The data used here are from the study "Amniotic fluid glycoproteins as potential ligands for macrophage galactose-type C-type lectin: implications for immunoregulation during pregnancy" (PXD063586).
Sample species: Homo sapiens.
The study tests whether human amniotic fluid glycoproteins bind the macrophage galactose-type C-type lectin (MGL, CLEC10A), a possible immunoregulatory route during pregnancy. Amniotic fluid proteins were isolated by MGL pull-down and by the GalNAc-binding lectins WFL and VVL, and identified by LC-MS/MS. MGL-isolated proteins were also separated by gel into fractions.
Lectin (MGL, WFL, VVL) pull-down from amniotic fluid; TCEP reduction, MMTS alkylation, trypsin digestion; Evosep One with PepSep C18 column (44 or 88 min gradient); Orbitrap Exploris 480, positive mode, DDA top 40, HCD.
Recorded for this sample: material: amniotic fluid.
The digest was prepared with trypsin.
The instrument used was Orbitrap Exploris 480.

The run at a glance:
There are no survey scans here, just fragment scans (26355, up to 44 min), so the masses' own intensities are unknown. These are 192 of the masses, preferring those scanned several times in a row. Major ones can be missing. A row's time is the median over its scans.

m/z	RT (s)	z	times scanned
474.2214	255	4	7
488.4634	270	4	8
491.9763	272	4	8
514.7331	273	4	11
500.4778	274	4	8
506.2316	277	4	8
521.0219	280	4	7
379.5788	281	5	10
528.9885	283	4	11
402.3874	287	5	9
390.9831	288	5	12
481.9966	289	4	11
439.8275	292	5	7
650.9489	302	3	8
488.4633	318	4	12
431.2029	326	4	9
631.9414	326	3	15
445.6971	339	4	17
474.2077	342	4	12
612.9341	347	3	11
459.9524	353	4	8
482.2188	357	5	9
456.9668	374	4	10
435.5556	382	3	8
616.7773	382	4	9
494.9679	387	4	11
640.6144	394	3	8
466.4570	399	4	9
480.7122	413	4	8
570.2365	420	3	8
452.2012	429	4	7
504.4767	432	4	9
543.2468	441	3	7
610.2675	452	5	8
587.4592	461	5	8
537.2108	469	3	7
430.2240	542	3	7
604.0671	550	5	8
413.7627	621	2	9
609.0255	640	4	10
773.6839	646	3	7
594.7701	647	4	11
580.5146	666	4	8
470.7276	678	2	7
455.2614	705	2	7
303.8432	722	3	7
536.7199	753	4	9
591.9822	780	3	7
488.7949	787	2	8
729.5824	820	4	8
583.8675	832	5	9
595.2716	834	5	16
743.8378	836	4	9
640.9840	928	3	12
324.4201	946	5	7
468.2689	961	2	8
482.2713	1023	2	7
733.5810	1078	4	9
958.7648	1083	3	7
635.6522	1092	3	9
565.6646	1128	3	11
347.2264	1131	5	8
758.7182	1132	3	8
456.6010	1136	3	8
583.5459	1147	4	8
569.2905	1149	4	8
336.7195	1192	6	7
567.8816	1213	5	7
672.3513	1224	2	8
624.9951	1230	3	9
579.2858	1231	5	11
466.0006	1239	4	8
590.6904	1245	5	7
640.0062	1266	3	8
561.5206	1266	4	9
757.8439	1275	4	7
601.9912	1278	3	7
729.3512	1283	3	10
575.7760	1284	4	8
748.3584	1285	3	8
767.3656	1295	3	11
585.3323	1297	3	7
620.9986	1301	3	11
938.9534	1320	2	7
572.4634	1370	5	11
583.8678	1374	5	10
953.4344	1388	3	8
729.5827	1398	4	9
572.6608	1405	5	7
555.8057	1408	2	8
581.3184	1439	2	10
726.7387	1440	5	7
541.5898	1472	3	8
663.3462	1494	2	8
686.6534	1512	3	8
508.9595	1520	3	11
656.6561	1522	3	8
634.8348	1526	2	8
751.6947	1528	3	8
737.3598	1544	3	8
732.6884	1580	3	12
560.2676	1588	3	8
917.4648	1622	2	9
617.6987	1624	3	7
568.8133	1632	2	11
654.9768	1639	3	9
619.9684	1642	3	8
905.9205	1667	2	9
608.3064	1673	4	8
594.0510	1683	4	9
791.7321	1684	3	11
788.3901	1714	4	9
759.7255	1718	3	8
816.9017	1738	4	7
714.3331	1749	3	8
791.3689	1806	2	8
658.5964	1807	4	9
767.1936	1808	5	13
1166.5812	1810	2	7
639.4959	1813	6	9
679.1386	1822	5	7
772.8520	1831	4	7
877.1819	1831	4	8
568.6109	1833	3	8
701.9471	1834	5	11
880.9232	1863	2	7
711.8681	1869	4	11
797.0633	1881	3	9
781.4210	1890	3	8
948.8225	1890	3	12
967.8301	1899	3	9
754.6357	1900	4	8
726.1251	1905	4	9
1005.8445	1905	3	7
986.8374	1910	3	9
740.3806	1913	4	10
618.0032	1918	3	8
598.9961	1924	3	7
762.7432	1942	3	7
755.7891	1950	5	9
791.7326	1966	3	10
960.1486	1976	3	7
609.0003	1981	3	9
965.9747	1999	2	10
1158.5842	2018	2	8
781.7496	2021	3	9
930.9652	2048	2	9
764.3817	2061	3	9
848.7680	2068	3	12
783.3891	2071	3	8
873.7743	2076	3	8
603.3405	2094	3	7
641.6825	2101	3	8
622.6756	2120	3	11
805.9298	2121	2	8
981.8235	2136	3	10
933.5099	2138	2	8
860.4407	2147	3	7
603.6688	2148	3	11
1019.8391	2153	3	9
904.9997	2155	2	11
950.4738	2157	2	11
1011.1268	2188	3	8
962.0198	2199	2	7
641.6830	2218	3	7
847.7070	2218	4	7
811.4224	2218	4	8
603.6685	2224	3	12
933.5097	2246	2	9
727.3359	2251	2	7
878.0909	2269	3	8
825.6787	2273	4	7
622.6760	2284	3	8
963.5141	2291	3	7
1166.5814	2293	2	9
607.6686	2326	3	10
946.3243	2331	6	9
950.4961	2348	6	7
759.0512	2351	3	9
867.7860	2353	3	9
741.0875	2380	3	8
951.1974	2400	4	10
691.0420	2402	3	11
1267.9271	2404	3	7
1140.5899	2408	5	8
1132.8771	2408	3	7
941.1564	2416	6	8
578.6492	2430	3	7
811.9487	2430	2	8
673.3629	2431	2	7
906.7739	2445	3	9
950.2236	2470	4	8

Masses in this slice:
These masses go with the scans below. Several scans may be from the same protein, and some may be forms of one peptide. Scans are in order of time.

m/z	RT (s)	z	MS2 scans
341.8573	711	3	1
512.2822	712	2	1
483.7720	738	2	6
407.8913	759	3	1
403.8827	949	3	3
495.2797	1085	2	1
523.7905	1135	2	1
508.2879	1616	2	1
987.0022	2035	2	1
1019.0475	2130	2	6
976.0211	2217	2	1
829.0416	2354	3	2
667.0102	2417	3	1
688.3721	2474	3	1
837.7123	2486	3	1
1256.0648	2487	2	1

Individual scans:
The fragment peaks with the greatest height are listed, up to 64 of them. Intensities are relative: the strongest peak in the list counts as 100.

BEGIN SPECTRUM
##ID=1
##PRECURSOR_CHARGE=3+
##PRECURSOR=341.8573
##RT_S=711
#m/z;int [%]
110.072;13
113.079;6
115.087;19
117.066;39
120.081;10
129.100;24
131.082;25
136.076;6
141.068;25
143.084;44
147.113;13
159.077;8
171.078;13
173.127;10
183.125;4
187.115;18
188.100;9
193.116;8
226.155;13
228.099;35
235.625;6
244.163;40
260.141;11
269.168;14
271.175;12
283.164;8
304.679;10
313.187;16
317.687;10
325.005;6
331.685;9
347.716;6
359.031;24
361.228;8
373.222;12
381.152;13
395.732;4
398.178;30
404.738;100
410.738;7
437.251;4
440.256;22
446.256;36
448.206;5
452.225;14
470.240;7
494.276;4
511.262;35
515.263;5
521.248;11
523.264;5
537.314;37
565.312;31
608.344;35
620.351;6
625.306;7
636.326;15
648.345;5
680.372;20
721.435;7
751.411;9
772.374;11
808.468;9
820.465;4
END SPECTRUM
Marked peaks: 147.113 [y1]; 244.163 [y2]; 721.435 [y6]; 808.468 [y7]; 404.738 [y7^2]; 226.155 [y2-H2O]; 395.732 [y7-H2O^2]; 110.072 [H immonium]
Possible peptides:
1) QSSH[Carbamidomethyl]LGLPK [0.30]
Protein: Isoform 4 of Pyruvate dehydrogenase E1 component subunit alpha, somatic form, mitochondrial (PDHA1, P08559-4), if the peptide is right

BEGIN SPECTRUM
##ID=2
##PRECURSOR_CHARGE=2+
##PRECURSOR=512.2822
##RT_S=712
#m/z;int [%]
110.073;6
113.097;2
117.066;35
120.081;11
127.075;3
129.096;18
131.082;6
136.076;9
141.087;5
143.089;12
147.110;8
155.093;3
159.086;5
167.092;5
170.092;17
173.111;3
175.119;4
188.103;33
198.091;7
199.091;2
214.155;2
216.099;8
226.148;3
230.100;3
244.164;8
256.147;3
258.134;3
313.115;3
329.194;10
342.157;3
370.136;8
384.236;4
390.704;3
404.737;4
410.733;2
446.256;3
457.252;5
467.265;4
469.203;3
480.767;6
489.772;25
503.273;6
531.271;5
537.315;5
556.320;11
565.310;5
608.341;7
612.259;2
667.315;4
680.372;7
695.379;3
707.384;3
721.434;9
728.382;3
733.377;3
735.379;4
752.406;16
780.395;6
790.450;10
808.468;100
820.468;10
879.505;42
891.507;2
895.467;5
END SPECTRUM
Marked peaks: none made
Possible peptides: no confident match

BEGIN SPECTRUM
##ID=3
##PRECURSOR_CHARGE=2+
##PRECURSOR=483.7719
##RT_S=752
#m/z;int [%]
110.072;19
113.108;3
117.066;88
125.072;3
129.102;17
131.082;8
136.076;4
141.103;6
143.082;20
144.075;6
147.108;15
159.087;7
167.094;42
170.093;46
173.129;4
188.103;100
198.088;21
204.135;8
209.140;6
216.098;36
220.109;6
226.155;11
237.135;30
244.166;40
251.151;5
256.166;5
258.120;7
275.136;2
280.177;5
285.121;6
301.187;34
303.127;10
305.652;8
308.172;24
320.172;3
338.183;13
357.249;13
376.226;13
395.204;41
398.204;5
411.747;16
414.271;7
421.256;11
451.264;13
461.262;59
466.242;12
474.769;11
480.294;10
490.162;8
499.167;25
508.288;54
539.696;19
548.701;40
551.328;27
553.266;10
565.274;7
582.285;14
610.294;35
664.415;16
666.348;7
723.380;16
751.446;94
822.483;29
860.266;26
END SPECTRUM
Marked peaks: 244.166 [y2]; 357.249 [y3]; 414.271 [y4]; 664.415 [y6]; 751.446 [y7]; 376.226 [y7^2]; 216.098 [b2]; 303.127 [b3]; 610.294 [b6]; 305.652 [b6^2]; 723.380 [b7]; 129.102 [y1-H2O]; 226.155 [y2-H2O]; 198.088 [b2-H2O]; 285.121 [b3-H2O]; 188.103 [a2]; 275.136 [a3]; 474.769 [parent-H2O^2]; 308.172 [int. HLG]; 320.172 [int. SHL-H2O]; 338.183 [int. SHL]; 395.204 [int. SHLG]; 421.256 [int. HLGL]; 110.072 [H immonium]
Possible peptides:
1) QSSHLGLPK [0.75]
2) QSSLHGLPK [0.20]
3) SQSHLGLPK [0.05]
Protein: Isoform 4 of Pyruvate dehydrogenase E1 component subunit alpha, somatic form, mitochondrial (PDHA1, P08559-4), if the peptide is right

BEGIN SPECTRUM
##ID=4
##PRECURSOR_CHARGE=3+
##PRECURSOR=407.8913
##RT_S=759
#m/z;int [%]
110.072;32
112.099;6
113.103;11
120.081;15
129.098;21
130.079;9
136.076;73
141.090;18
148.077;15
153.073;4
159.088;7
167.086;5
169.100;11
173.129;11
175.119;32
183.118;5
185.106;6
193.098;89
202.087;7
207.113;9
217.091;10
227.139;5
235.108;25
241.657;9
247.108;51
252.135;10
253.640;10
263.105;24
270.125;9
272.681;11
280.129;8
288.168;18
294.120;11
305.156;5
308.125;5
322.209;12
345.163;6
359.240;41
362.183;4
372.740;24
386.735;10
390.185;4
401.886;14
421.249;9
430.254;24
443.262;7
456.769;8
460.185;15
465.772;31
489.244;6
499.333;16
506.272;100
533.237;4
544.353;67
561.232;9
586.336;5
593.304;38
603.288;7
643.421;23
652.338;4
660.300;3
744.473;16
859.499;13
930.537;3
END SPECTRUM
Marked peaks: 175.119 [y1]; 359.240 [y3]; 544.353 [y4]; 272.681 [y4^2]; 643.421 [y5]; 744.473 [y6]; 372.740 [y6^2]; 859.499 [y7]; 430.254 [y7^2]; 930.537 [y8]; 465.772 [y8^2]; 421.249 [y7-H2O^2]; 456.769 [y8-H2O^2]; 460.185 [b4-H2O]; 561.232 [b5-H2O]; 660.300 [b6-H2O]; 401.886 [parent-H2O^3]; 136.076 [Y immonium]
Possible peptides:
1) QYADTVK[Carbamidomethyl]ALR [0.90]
Protein: Monocyte differentiation antigen CD14 (CD14, P08571)

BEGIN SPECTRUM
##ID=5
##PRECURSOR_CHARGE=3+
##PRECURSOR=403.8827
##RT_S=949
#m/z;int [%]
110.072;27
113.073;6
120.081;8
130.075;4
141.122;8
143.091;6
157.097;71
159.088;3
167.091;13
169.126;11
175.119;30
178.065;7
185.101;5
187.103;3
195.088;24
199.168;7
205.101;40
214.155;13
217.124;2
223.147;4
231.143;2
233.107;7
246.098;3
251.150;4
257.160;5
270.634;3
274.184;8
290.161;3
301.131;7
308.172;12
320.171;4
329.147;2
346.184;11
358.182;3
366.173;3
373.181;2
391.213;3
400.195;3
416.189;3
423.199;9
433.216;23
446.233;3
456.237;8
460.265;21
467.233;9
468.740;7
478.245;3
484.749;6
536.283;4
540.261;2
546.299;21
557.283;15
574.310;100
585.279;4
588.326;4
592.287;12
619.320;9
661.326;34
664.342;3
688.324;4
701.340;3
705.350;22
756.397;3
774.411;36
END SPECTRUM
Marked peaks: 175.119 [y1]; 346.184 [y3]; 433.216 [y4]; 546.299 [y5]; 661.326 [y6]; 774.411 [y7]; 456.237 [y8^2]; 484.749 [y9^2]; 664.342 [b6]; 416.189 [y4-NH3]; 756.397 [y7-H2O]; 214.155 [a2]; 308.172 [int. LGH]; 423.199 [int. GHLD]; 110.072 [H immonium]
Possible peptides:
1) [Carbamidomethyl]-ALGHLDLSGNR [0.65]
2) ALGH[Carbamidomethyl]LDLSGNR [0.05]
Protein: Leucine-rich alpha-2-glycoprotein (LRG1, P02750), if the peptide is right

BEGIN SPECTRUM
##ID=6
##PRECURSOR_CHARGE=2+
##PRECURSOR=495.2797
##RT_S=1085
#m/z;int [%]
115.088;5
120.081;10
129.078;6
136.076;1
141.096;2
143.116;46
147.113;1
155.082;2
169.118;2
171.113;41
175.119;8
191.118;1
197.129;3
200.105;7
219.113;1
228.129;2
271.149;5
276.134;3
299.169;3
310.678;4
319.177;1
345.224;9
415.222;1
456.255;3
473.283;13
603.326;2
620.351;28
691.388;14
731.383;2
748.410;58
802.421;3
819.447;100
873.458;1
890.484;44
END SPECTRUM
Marked peaks: 175.119 [y1]; 345.224 [y3]; 473.283 [y4]; 620.351 [y5]; 310.678 [y5^2]; 691.388 [y6]; 748.410 [y7]; 819.447 [y8]; 890.484 [y9]; 171.113 [b2]; 299.169 [b4]; 456.255 [y4-NH3]; 603.326 [y5-NH3]; 731.383 [y7-NH3]; 802.421 [y8-NH3]; 873.458 [y9-NH3]; 143.116 [a2]; 191.118 [int. AF-CO]; 200.105 [int. AAG]; 219.113 [int. AF]; 276.134 [int. FQ]; 120.081 [F immonium]
Possible peptides:
1) VAAGAFQGLR [0.99]
Protein: Leucine-rich alpha-2-glycoprotein (LRG1, P02750)

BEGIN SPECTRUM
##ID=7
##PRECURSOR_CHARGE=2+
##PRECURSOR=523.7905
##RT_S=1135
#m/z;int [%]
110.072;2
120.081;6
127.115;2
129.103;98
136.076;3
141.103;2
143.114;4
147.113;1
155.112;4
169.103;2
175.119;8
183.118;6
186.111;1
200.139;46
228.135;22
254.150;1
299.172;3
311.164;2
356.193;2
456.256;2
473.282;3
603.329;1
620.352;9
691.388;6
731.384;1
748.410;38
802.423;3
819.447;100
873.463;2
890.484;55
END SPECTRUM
Compared with scan 6, the neutral mass is about 57.02 Da heavier. The peaks in common include scan 6's y1, y4, y5, y6, y7, y8 and y9. Shifted by that mass: scan 6's b2 to 228.135, b4 to 356.193.
Marked peaks: 175.119 [y1]; 473.282 [y4]; 620.352 [y5]; 691.388 [y6]; 748.410 [y7]; 819.447 [y8]; 890.484 [y9]; 228.135 [b2]; 299.172 [b3]; 356.193 [b4]; 456.256 [y4-NH3]; 603.329 [y5-NH3]; 731.384 [y7-NH3]; 802.423 [y8-NH3]; 873.463 [y9-NH3]; 129.103 [a1]; 200.139 [a2]; 120.081 [F immonium]
Possible peptides:
1) [Carbamidomethyl]-VAAGAFQGLR [0.85]
Protein: Leucine-rich alpha-2-glycoprotein (LRG1, P02750)

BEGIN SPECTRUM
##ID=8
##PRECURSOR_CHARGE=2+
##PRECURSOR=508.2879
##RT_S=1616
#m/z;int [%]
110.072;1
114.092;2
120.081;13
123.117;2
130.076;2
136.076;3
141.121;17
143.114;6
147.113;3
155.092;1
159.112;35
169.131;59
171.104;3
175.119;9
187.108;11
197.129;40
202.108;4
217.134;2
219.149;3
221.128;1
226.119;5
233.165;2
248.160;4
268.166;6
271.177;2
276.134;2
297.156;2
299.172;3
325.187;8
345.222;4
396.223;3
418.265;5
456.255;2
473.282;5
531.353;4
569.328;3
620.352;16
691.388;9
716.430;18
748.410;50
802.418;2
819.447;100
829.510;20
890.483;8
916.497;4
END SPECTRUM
Relative to scan 6, this peptide measures about 26.02 Da heavier. The peaks in common include that scan's y1, y3, y4, y5, y6, y7, y8 and y9. Moved by the same mass: scan 6's b2 to 197.129, b4 to 325.187.
Marked peaks: 175.119 [y1]; 345.222 [y3]; 473.282 [y4]; 620.352 [y5]; 691.388 [y6]; 748.410 [y7]; 819.447 [y8]; 890.483 [y9]; 197.129 [b2]; 268.166 [b3]; 325.187 [b4]; 396.223 [b5]; 271.177 [y2-NH3]; 456.255 [y4-NH3]; 802.418 [y8-NH3]; 169.131 [a2]; 276.134 [int. FQ]; 299.172 [int. QGL]; 120.081 [F immonium]
Possible peptides:
1) [Delta:H(2)C(2)]-VAAGAFQGLR [0.85]
Protein: Leucine-rich alpha-2-glycoprotein (LRG1, P02750)

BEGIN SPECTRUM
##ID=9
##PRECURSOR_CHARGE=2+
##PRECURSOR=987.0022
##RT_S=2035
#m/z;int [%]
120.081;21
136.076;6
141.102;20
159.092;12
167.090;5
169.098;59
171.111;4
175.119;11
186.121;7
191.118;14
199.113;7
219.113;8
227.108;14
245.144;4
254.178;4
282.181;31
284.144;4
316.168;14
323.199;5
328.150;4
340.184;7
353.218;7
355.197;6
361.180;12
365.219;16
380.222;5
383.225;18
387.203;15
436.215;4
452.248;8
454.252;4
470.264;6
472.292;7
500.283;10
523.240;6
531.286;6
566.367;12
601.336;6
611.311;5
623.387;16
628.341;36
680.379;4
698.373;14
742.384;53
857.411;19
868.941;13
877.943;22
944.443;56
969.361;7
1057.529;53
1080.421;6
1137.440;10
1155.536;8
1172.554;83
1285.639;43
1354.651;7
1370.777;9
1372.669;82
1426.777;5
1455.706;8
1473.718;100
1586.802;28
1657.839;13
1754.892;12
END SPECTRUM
Marked peaks: 175.119 [y1]; 361.180 [y3]; 531.286 [y5]; 628.341 [y6]; 742.384 [y7]; 857.411 [y8]; 944.443 [y9]; 1057.529 [y10]; 1172.554 [y11]; 1285.639 [y12]; 1372.669 [y13]; 1473.718 [y14]; 1586.802 [y15]; 1657.839 [y16]; 1754.892 [y17]; 877.943 [y17^2]; 219.113 [b2]; 316.168 [b3]; 387.203 [b4]; 500.283 [b5]; 601.336 [b6]; 611.311 [y6-NH3]; 1155.536 [y11-NH3]; 1354.651 [y13-H2O]; 1455.706 [y14-H2O]; 868.941 [y17-H2O^2]; 191.118 [a2]; 472.292 [a5]; 141.102 [int. PA-CO]; 169.098 [int. PA]; 171.111 [int. GL]; 282.181 [int. PAL]; 470.264 [int. PALTS]; 120.081 [F immonium]
Possible peptides:
1) AFPALTSLDLSDNPGLGER [0.99]
Protein: Monocyte differentiation antigen CD14 (CD14, P08571)

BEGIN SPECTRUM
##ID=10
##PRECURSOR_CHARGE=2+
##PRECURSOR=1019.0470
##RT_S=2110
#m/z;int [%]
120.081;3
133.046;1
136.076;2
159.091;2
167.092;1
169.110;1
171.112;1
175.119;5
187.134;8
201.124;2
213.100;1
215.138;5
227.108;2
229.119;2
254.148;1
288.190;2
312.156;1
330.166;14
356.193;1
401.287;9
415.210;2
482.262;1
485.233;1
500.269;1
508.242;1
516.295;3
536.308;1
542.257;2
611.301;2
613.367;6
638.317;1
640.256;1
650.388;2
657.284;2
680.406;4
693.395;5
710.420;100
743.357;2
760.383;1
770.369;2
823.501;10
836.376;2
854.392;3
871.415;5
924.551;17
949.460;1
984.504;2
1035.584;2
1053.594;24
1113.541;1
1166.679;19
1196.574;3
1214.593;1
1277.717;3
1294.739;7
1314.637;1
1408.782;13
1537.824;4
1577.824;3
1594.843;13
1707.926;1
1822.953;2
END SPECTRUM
Marked peaks: 175.119 [y1]; 401.287 [y3]; 613.367 [y5]; 710.420 [y6]; 823.501 [y7]; 924.551 [y8]; 1053.594 [y9]; 1166.679 [y10]; 1294.739 [y11]; 1408.782 [y12]; 1537.824 [y13]; 1594.843 [y14]; 1707.926 [y15]; 1822.953 [y16]; 215.138 [b2]; 330.166 [b3]; 500.269 [b5]; 743.357 [b7]; 871.415 [b8]; 984.504 [b9]; 1113.541 [b10]; 1214.593 [b11]; 693.395 [y6-NH3]; 1035.584 [y9-H2O]; 1277.717 [y11-NH3]; 1577.824 [y14-NH3]; 312.156 [b3-H2O]; 482.262 [b5-H2O]; 611.301 [b6-H2O]; 854.392 [b8-NH3]; 1196.574 [b11-H2O]; 171.112 [int. LG]; 201.124 [int. LD-CO]; 229.119 [int. LD]; 356.193 [int. NQL]; 485.233 [int. ENQL]; 536.308 [int. PPDLL]
Possible peptides:
1) TLDLGENQLETLPPDLLR [0.99]
Protein: Leucine-rich alpha-2-glycoprotein (LRG1, P02750)

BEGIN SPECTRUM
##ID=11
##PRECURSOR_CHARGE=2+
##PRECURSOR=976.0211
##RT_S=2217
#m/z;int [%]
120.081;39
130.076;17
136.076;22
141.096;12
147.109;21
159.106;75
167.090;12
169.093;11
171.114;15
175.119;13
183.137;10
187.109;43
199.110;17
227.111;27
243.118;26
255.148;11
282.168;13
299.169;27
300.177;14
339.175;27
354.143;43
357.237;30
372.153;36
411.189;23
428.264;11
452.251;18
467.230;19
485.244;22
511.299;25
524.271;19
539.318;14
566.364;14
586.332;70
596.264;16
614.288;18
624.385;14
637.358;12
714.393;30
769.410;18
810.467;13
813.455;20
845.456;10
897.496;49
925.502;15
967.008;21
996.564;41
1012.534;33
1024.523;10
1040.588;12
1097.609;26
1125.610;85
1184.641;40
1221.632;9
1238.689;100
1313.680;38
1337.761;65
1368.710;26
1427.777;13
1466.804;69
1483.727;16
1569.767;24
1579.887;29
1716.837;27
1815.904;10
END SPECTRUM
Marked peaks: 511.299 [y4]; 624.385 [y5]; 810.467 [y6]; 897.496 [y7]; 996.564 [y8]; 1125.610 [y9]; 1238.689 [y10]; 1337.761 [y11]; 1466.804 [y12]; 1579.887 [y13]; 372.153 [b3]; 354.143 [b3-H2O]; 467.230 [b4-H2O]; 596.264 [b5-H2O]; 967.008 [parent-H2O^2]
Possible peptides:
1) ENQLEVLEVSWLH[Carbamidomethyl]GLK [0.70]
Protein: Leucine-rich alpha-2-glycoprotein (LRG1, P02750), if the peptide is right

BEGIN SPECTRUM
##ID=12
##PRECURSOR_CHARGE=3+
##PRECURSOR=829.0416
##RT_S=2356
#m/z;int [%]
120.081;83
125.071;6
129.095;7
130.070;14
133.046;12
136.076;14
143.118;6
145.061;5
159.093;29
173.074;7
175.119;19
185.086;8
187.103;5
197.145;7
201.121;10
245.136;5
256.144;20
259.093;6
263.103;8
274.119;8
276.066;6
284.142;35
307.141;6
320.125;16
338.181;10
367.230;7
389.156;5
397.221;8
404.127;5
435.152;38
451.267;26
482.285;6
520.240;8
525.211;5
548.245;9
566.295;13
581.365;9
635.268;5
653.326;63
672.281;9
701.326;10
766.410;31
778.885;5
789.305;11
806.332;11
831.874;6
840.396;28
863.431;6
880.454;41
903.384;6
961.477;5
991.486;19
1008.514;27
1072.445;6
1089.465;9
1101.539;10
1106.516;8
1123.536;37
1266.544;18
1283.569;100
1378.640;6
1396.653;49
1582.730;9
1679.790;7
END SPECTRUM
Marked peaks: 175.119 [y1]; 338.181 [y2]; 451.267 [y3]; 566.295 [y4]; 653.326 [y5]; 766.410 [y6]; 880.454 [y7]; 1008.514 [y8]; 1123.536 [y9]; 1283.569 [y10]; 1396.653 [y11]; 1582.730 [y12]; 1679.790 [y13]; 840.396 [y13^2]; 320.125 [b3]; 435.152 [b4]; 635.268 [b6]; 806.332 [b8]; 903.384 [b9]; 1089.465 [b10]; 863.431 [y7-NH3]; 991.486 [y8-NH3]; 1106.516 [y9-NH3]; 1266.544 [y10-NH3]; 1378.640 [y11-H2O]; 789.305 [b8-NH3]; 1072.445 [b10-NH3]; 145.061 [a2]; 263.103 [int. FD]; 276.066 [int. C[Carbamidomethyl]D]; 397.221 [int. PWI]; 672.281 [int. PWIC[Carbamidomethyl]D]; 120.081 [F immonium]; 136.076 [Y immonium]; 159.093 [W immonium]
Possible peptides:
1) DGFDISGNPWIC[Carbamidomethyl]DQNLSDLYR [0.99]
Protein: Leucine-rich alpha-2-glycoprotein (LRG1, P02750)

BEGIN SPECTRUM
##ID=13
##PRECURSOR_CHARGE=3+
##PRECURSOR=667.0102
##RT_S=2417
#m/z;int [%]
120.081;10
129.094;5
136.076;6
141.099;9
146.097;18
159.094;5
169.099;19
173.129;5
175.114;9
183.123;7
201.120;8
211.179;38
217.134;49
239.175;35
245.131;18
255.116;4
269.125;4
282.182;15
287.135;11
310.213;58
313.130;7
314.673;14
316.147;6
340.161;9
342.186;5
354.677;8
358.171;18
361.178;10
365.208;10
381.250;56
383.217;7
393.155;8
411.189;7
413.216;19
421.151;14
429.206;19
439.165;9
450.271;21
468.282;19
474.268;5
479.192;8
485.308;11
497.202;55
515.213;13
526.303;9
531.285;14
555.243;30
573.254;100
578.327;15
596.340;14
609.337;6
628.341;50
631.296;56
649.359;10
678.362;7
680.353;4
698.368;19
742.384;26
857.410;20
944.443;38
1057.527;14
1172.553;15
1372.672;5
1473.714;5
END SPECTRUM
Relative to scan 9, the neutral mass is about 26.02 Da heavier. The peaks in common include scan 9's y6, y7, y8, y9, y10, y11, y13 and y14. Shifted by that mass: scan 9's b2 to 245.131, b3 to 342.186, b4 to 413.216, b5 to 526.303.
Marked peaks: 361.178 [y3]; 474.268 [y4]; 531.285 [y5]; 628.341 [y6]; 314.673 [y6^2]; 742.384 [y7]; 857.410 [y8]; 429.206 [y8^2]; 944.443 [y9]; 1057.527 [y10]; 1172.553 [y11]; 1372.672 [y13]; 1473.714 [y14]; 245.131 [b2]; 342.186 [b3]; 413.216 [b4]; 526.303 [b5]; 287.135 [y2-NH3]; 609.337 [b6-H2O]; 217.134 [a2]; 269.125 [int. NPG]; 282.182 [int. PAL]; 316.147 [int. SLD]; 120.081 [F immonium]
Possible peptides:
1) [Delta:H(2)C(2)]-AFPALTSLDLSDNPGLGER [0.85]
Protein: Monocyte differentiation antigen CD14 (CD14, P08571)

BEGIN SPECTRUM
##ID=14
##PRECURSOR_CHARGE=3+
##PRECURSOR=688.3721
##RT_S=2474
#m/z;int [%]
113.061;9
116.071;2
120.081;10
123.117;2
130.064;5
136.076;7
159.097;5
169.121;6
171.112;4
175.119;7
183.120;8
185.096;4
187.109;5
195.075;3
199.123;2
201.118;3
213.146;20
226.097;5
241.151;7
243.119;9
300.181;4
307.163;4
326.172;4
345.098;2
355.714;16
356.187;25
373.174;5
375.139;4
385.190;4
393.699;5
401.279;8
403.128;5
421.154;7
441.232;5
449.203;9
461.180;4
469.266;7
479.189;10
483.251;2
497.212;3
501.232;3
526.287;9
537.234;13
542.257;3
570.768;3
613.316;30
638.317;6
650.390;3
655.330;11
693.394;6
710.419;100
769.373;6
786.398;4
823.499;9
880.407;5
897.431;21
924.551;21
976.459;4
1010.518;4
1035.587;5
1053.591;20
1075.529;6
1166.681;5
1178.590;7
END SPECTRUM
Compared with scan 10, this peptide measures about 26.02 Da heavier. Shared peaks include that scan's y1, y6, y7, y8, y9 and y10. Moved by the same mass: that scan's b5 to 526.287, b7 to 769.373, b8 to 897.431, b9 to 1010.518.
Marked peaks: 175.119 [y1]; 710.419 [y6]; 355.714 [y6^2]; 823.499 [y7]; 924.551 [y8]; 1053.591 [y9]; 1166.681 [y10]; 469.266 [b4]; 526.287 [b5]; 655.330 [b6]; 769.373 [b7]; 897.431 [b8]; 1010.518 [b9]; 693.394 [y6-NH3]; 1035.587 [y9-H2O]; 880.407 [b8-NH3]; 171.112 [int. LG]; 326.172 [int. PDL]; 441.232 [int. ETLP]
Possible peptides:
1) [Delta:H(2)C(2)]-TLDLGENQLETLPPDLLR [0.85]
Protein: Leucine-rich alpha-2-glycoprotein (LRG1, P02750)

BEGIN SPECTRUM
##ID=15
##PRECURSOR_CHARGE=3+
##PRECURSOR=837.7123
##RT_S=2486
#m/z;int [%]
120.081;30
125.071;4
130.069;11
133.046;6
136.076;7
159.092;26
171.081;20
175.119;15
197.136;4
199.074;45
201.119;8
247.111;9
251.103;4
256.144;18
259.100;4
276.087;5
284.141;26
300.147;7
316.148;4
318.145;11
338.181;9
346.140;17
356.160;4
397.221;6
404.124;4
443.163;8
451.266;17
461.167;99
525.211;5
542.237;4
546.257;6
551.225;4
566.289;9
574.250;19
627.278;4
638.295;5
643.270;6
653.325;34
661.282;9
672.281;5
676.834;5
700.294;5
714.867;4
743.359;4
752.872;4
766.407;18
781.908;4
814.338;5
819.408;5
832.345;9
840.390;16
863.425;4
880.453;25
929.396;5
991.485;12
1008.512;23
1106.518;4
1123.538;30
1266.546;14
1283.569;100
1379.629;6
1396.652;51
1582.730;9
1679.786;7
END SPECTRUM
Compared with scan 12, the neutral mass is about 26.01 Da heavier. The peaks in common include that scan's y7, y8, y9, y10, y11, y12, y13 and y13^2. Shifted by that mass: that scan's b3 to 346.140, b4 to 461.167, b6 to 661.282, b8 to 832.345, b9 to 929.396.
Marked peaks: 175.119 [y1]; 338.181 [y2]; 451.266 [y3]; 566.289 [y4]; 653.325 [y5]; 766.407 [y6]; 880.453 [y7]; 1008.512 [y8]; 1123.538 [y9]; 1283.569 [y10]; 1396.652 [y11]; 1582.730 [y12]; 1679.786 [y13]; 840.390 [y13^2]; 346.140 [b3]; 461.167 [b4]; 574.250 [b5]; 661.282 [b6]; 832.345 [b8]; 929.396 [b9]; 863.425 [y7-NH3]; 991.485 [y8-NH3]; 1106.518 [y9-NH3]; 1266.546 [y10-NH3]; 1379.629 [y11-NH3]; 643.270 [b6-H2O]; 700.294 [b7-H2O]; 814.338 [b8-H2O]; 318.145 [a3]; 546.257 [a5]; 256.144 [int. PW-CO]; 284.141 [int. PW]; 316.148 [int. DIS]; 397.221 [int. PWI]; 404.124 [int. C[Carbamidomethyl]DQ]; 672.281 [int. PWIC[Carbamidomethyl]D]; 120.081 [F immonium]; 136.076 [Y immonium]; 159.092 [W immonium]
Possible peptides:
1) [Delta:H(2)C(2)]-DGFDISGNPWIC[Carbamidomethyl]DQNLSDLYR [0.90]
Protein: Leucine-rich alpha-2-glycoprotein (LRG1, P02750)

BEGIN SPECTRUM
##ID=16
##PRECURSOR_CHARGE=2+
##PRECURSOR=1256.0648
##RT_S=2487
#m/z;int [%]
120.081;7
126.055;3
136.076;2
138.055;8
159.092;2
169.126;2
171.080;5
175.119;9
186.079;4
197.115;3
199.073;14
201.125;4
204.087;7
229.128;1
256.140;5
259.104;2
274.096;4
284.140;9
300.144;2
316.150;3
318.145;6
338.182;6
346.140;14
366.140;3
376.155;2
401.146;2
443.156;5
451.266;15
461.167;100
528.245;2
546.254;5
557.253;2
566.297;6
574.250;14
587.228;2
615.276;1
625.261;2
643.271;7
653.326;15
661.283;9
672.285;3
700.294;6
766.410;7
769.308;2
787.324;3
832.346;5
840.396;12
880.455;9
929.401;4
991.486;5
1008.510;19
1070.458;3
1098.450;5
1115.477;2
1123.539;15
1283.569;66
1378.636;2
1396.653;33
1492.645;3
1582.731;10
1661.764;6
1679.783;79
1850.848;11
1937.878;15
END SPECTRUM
The same neutral mass as scan 15, in a different charge state and at about the same time. Shared peaks include scan 15's y7, y8, y9, y10, y11, y12, y13 and y13^2.
Marked peaks: 175.119 [y1]; 338.182 [y2]; 451.266 [y3]; 566.297 [y4]; 653.326 [y5]; 766.410 [y6]; 880.455 [y7]; 1008.510 [y8]; 1123.539 [y9]; 1283.569 [y10]; 1396.653 [y11]; 1582.731 [y12]; 1679.783 [y13]; 840.396 [y13^2]; 1850.848 [y15]; 1937.878 [y16]; 199.073 [b2]; 346.140 [b3]; 461.167 [b4]; 574.250 [b5]; 661.283 [b6]; 832.346 [b8]; 929.401 [b9]; 1115.477 [b10]; 991.486 [y8-NH3]; 1378.636 [y11-H2O]; 1661.764 [y13-H2O]; 443.156 [b4-H2O]; 643.271 [b6-H2O]; 700.294 [b7-H2O]; 1098.450 [b10-NH3]; 318.145 [a3]; 546.254 [a5]; 201.125 [int. IS]; 259.104 [int. SGN]; 284.140 [int. PW]; 316.150 [int. DIS]; 557.253 [int. PWIC[Carbamidomethyl]]; 672.285 [int. PWIC[Carbamidomethyl]D]; 120.081 [F immonium]; 136.076 [Y immonium]; 159.092 [W immonium]
Possible peptides:
1) [Delta:H(2)C(2)]-DGFDISGNPWIC[Carbamidomethyl]DQNLSDLYR [0.85]
Protein: Leucine-rich alpha-2-glycoprotein (LRG1, P02750)

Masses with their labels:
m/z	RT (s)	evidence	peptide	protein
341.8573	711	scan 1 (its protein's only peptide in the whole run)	QSSH[Carbamidomethyl]LGLPK (only a guess)	PDHA1, if the peptide is right (rests on one peptide)
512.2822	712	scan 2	unknown	-
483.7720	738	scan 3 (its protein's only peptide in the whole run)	QSSHLGLPK (uncertain)	PDHA1, if the peptide is right (rests on one peptide)
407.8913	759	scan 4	QYADTVK[Carbamidomethyl]ALR	CD14
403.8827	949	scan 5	[Carbamidomethyl]-ALGHLDLSGNR (uncertain)	LRG1, if the peptide is right
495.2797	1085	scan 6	VAAGAFQGLR	LRG1
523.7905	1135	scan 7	[Carbamidomethyl]-VAAGAFQGLR	LRG1
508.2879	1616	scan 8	[Delta:H(2)C(2)]-VAAGAFQGLR	LRG1
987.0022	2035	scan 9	AFPALTSLDLSDNPGLGER	CD14
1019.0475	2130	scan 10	TLDLGENQLETLPPDLLR	LRG1
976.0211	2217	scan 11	ENQLEVLEVSWLH[Carbamidomethyl]GLK (uncertain)	LRG1, if the peptide is right
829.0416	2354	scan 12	DGFDISGNPWIC[Carbamidomethyl]DQNLSDLYR	LRG1
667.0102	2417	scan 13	[Delta:H(2)C(2)]-AFPALTSLDLSDNPGLGER	CD14
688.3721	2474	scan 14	[Delta:H(2)C(2)]-TLDLGENQLETLPPDLLR	LRG1
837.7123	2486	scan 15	[Delta:H(2)C(2)]-DGFDISGNPWIC[Carbamidomethyl]DQNLSDLYR	LRG1
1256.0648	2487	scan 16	[Delta:H(2)C(2)]-DGFDISGNPWIC[Carbamidomethyl]DQNLSDLYR	LRG1

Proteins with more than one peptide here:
- Scans 4, 9 and 13: 2 peptides of Monocyte differentiation antigen CD14 (CD14, P08571). These scans cover residues 81-90 and 192-210 of its 375 residues.
- Scans 6, 7, 8, 10, 12, 14, 15 and 16: 3 peptides of Leucine-rich alpha-2-glycoprotein (LRG1, P02750). These scans cover residues 192-209, 251-260 and 292-312 of its 347 residues. Scans 5 and 11 may belong here too.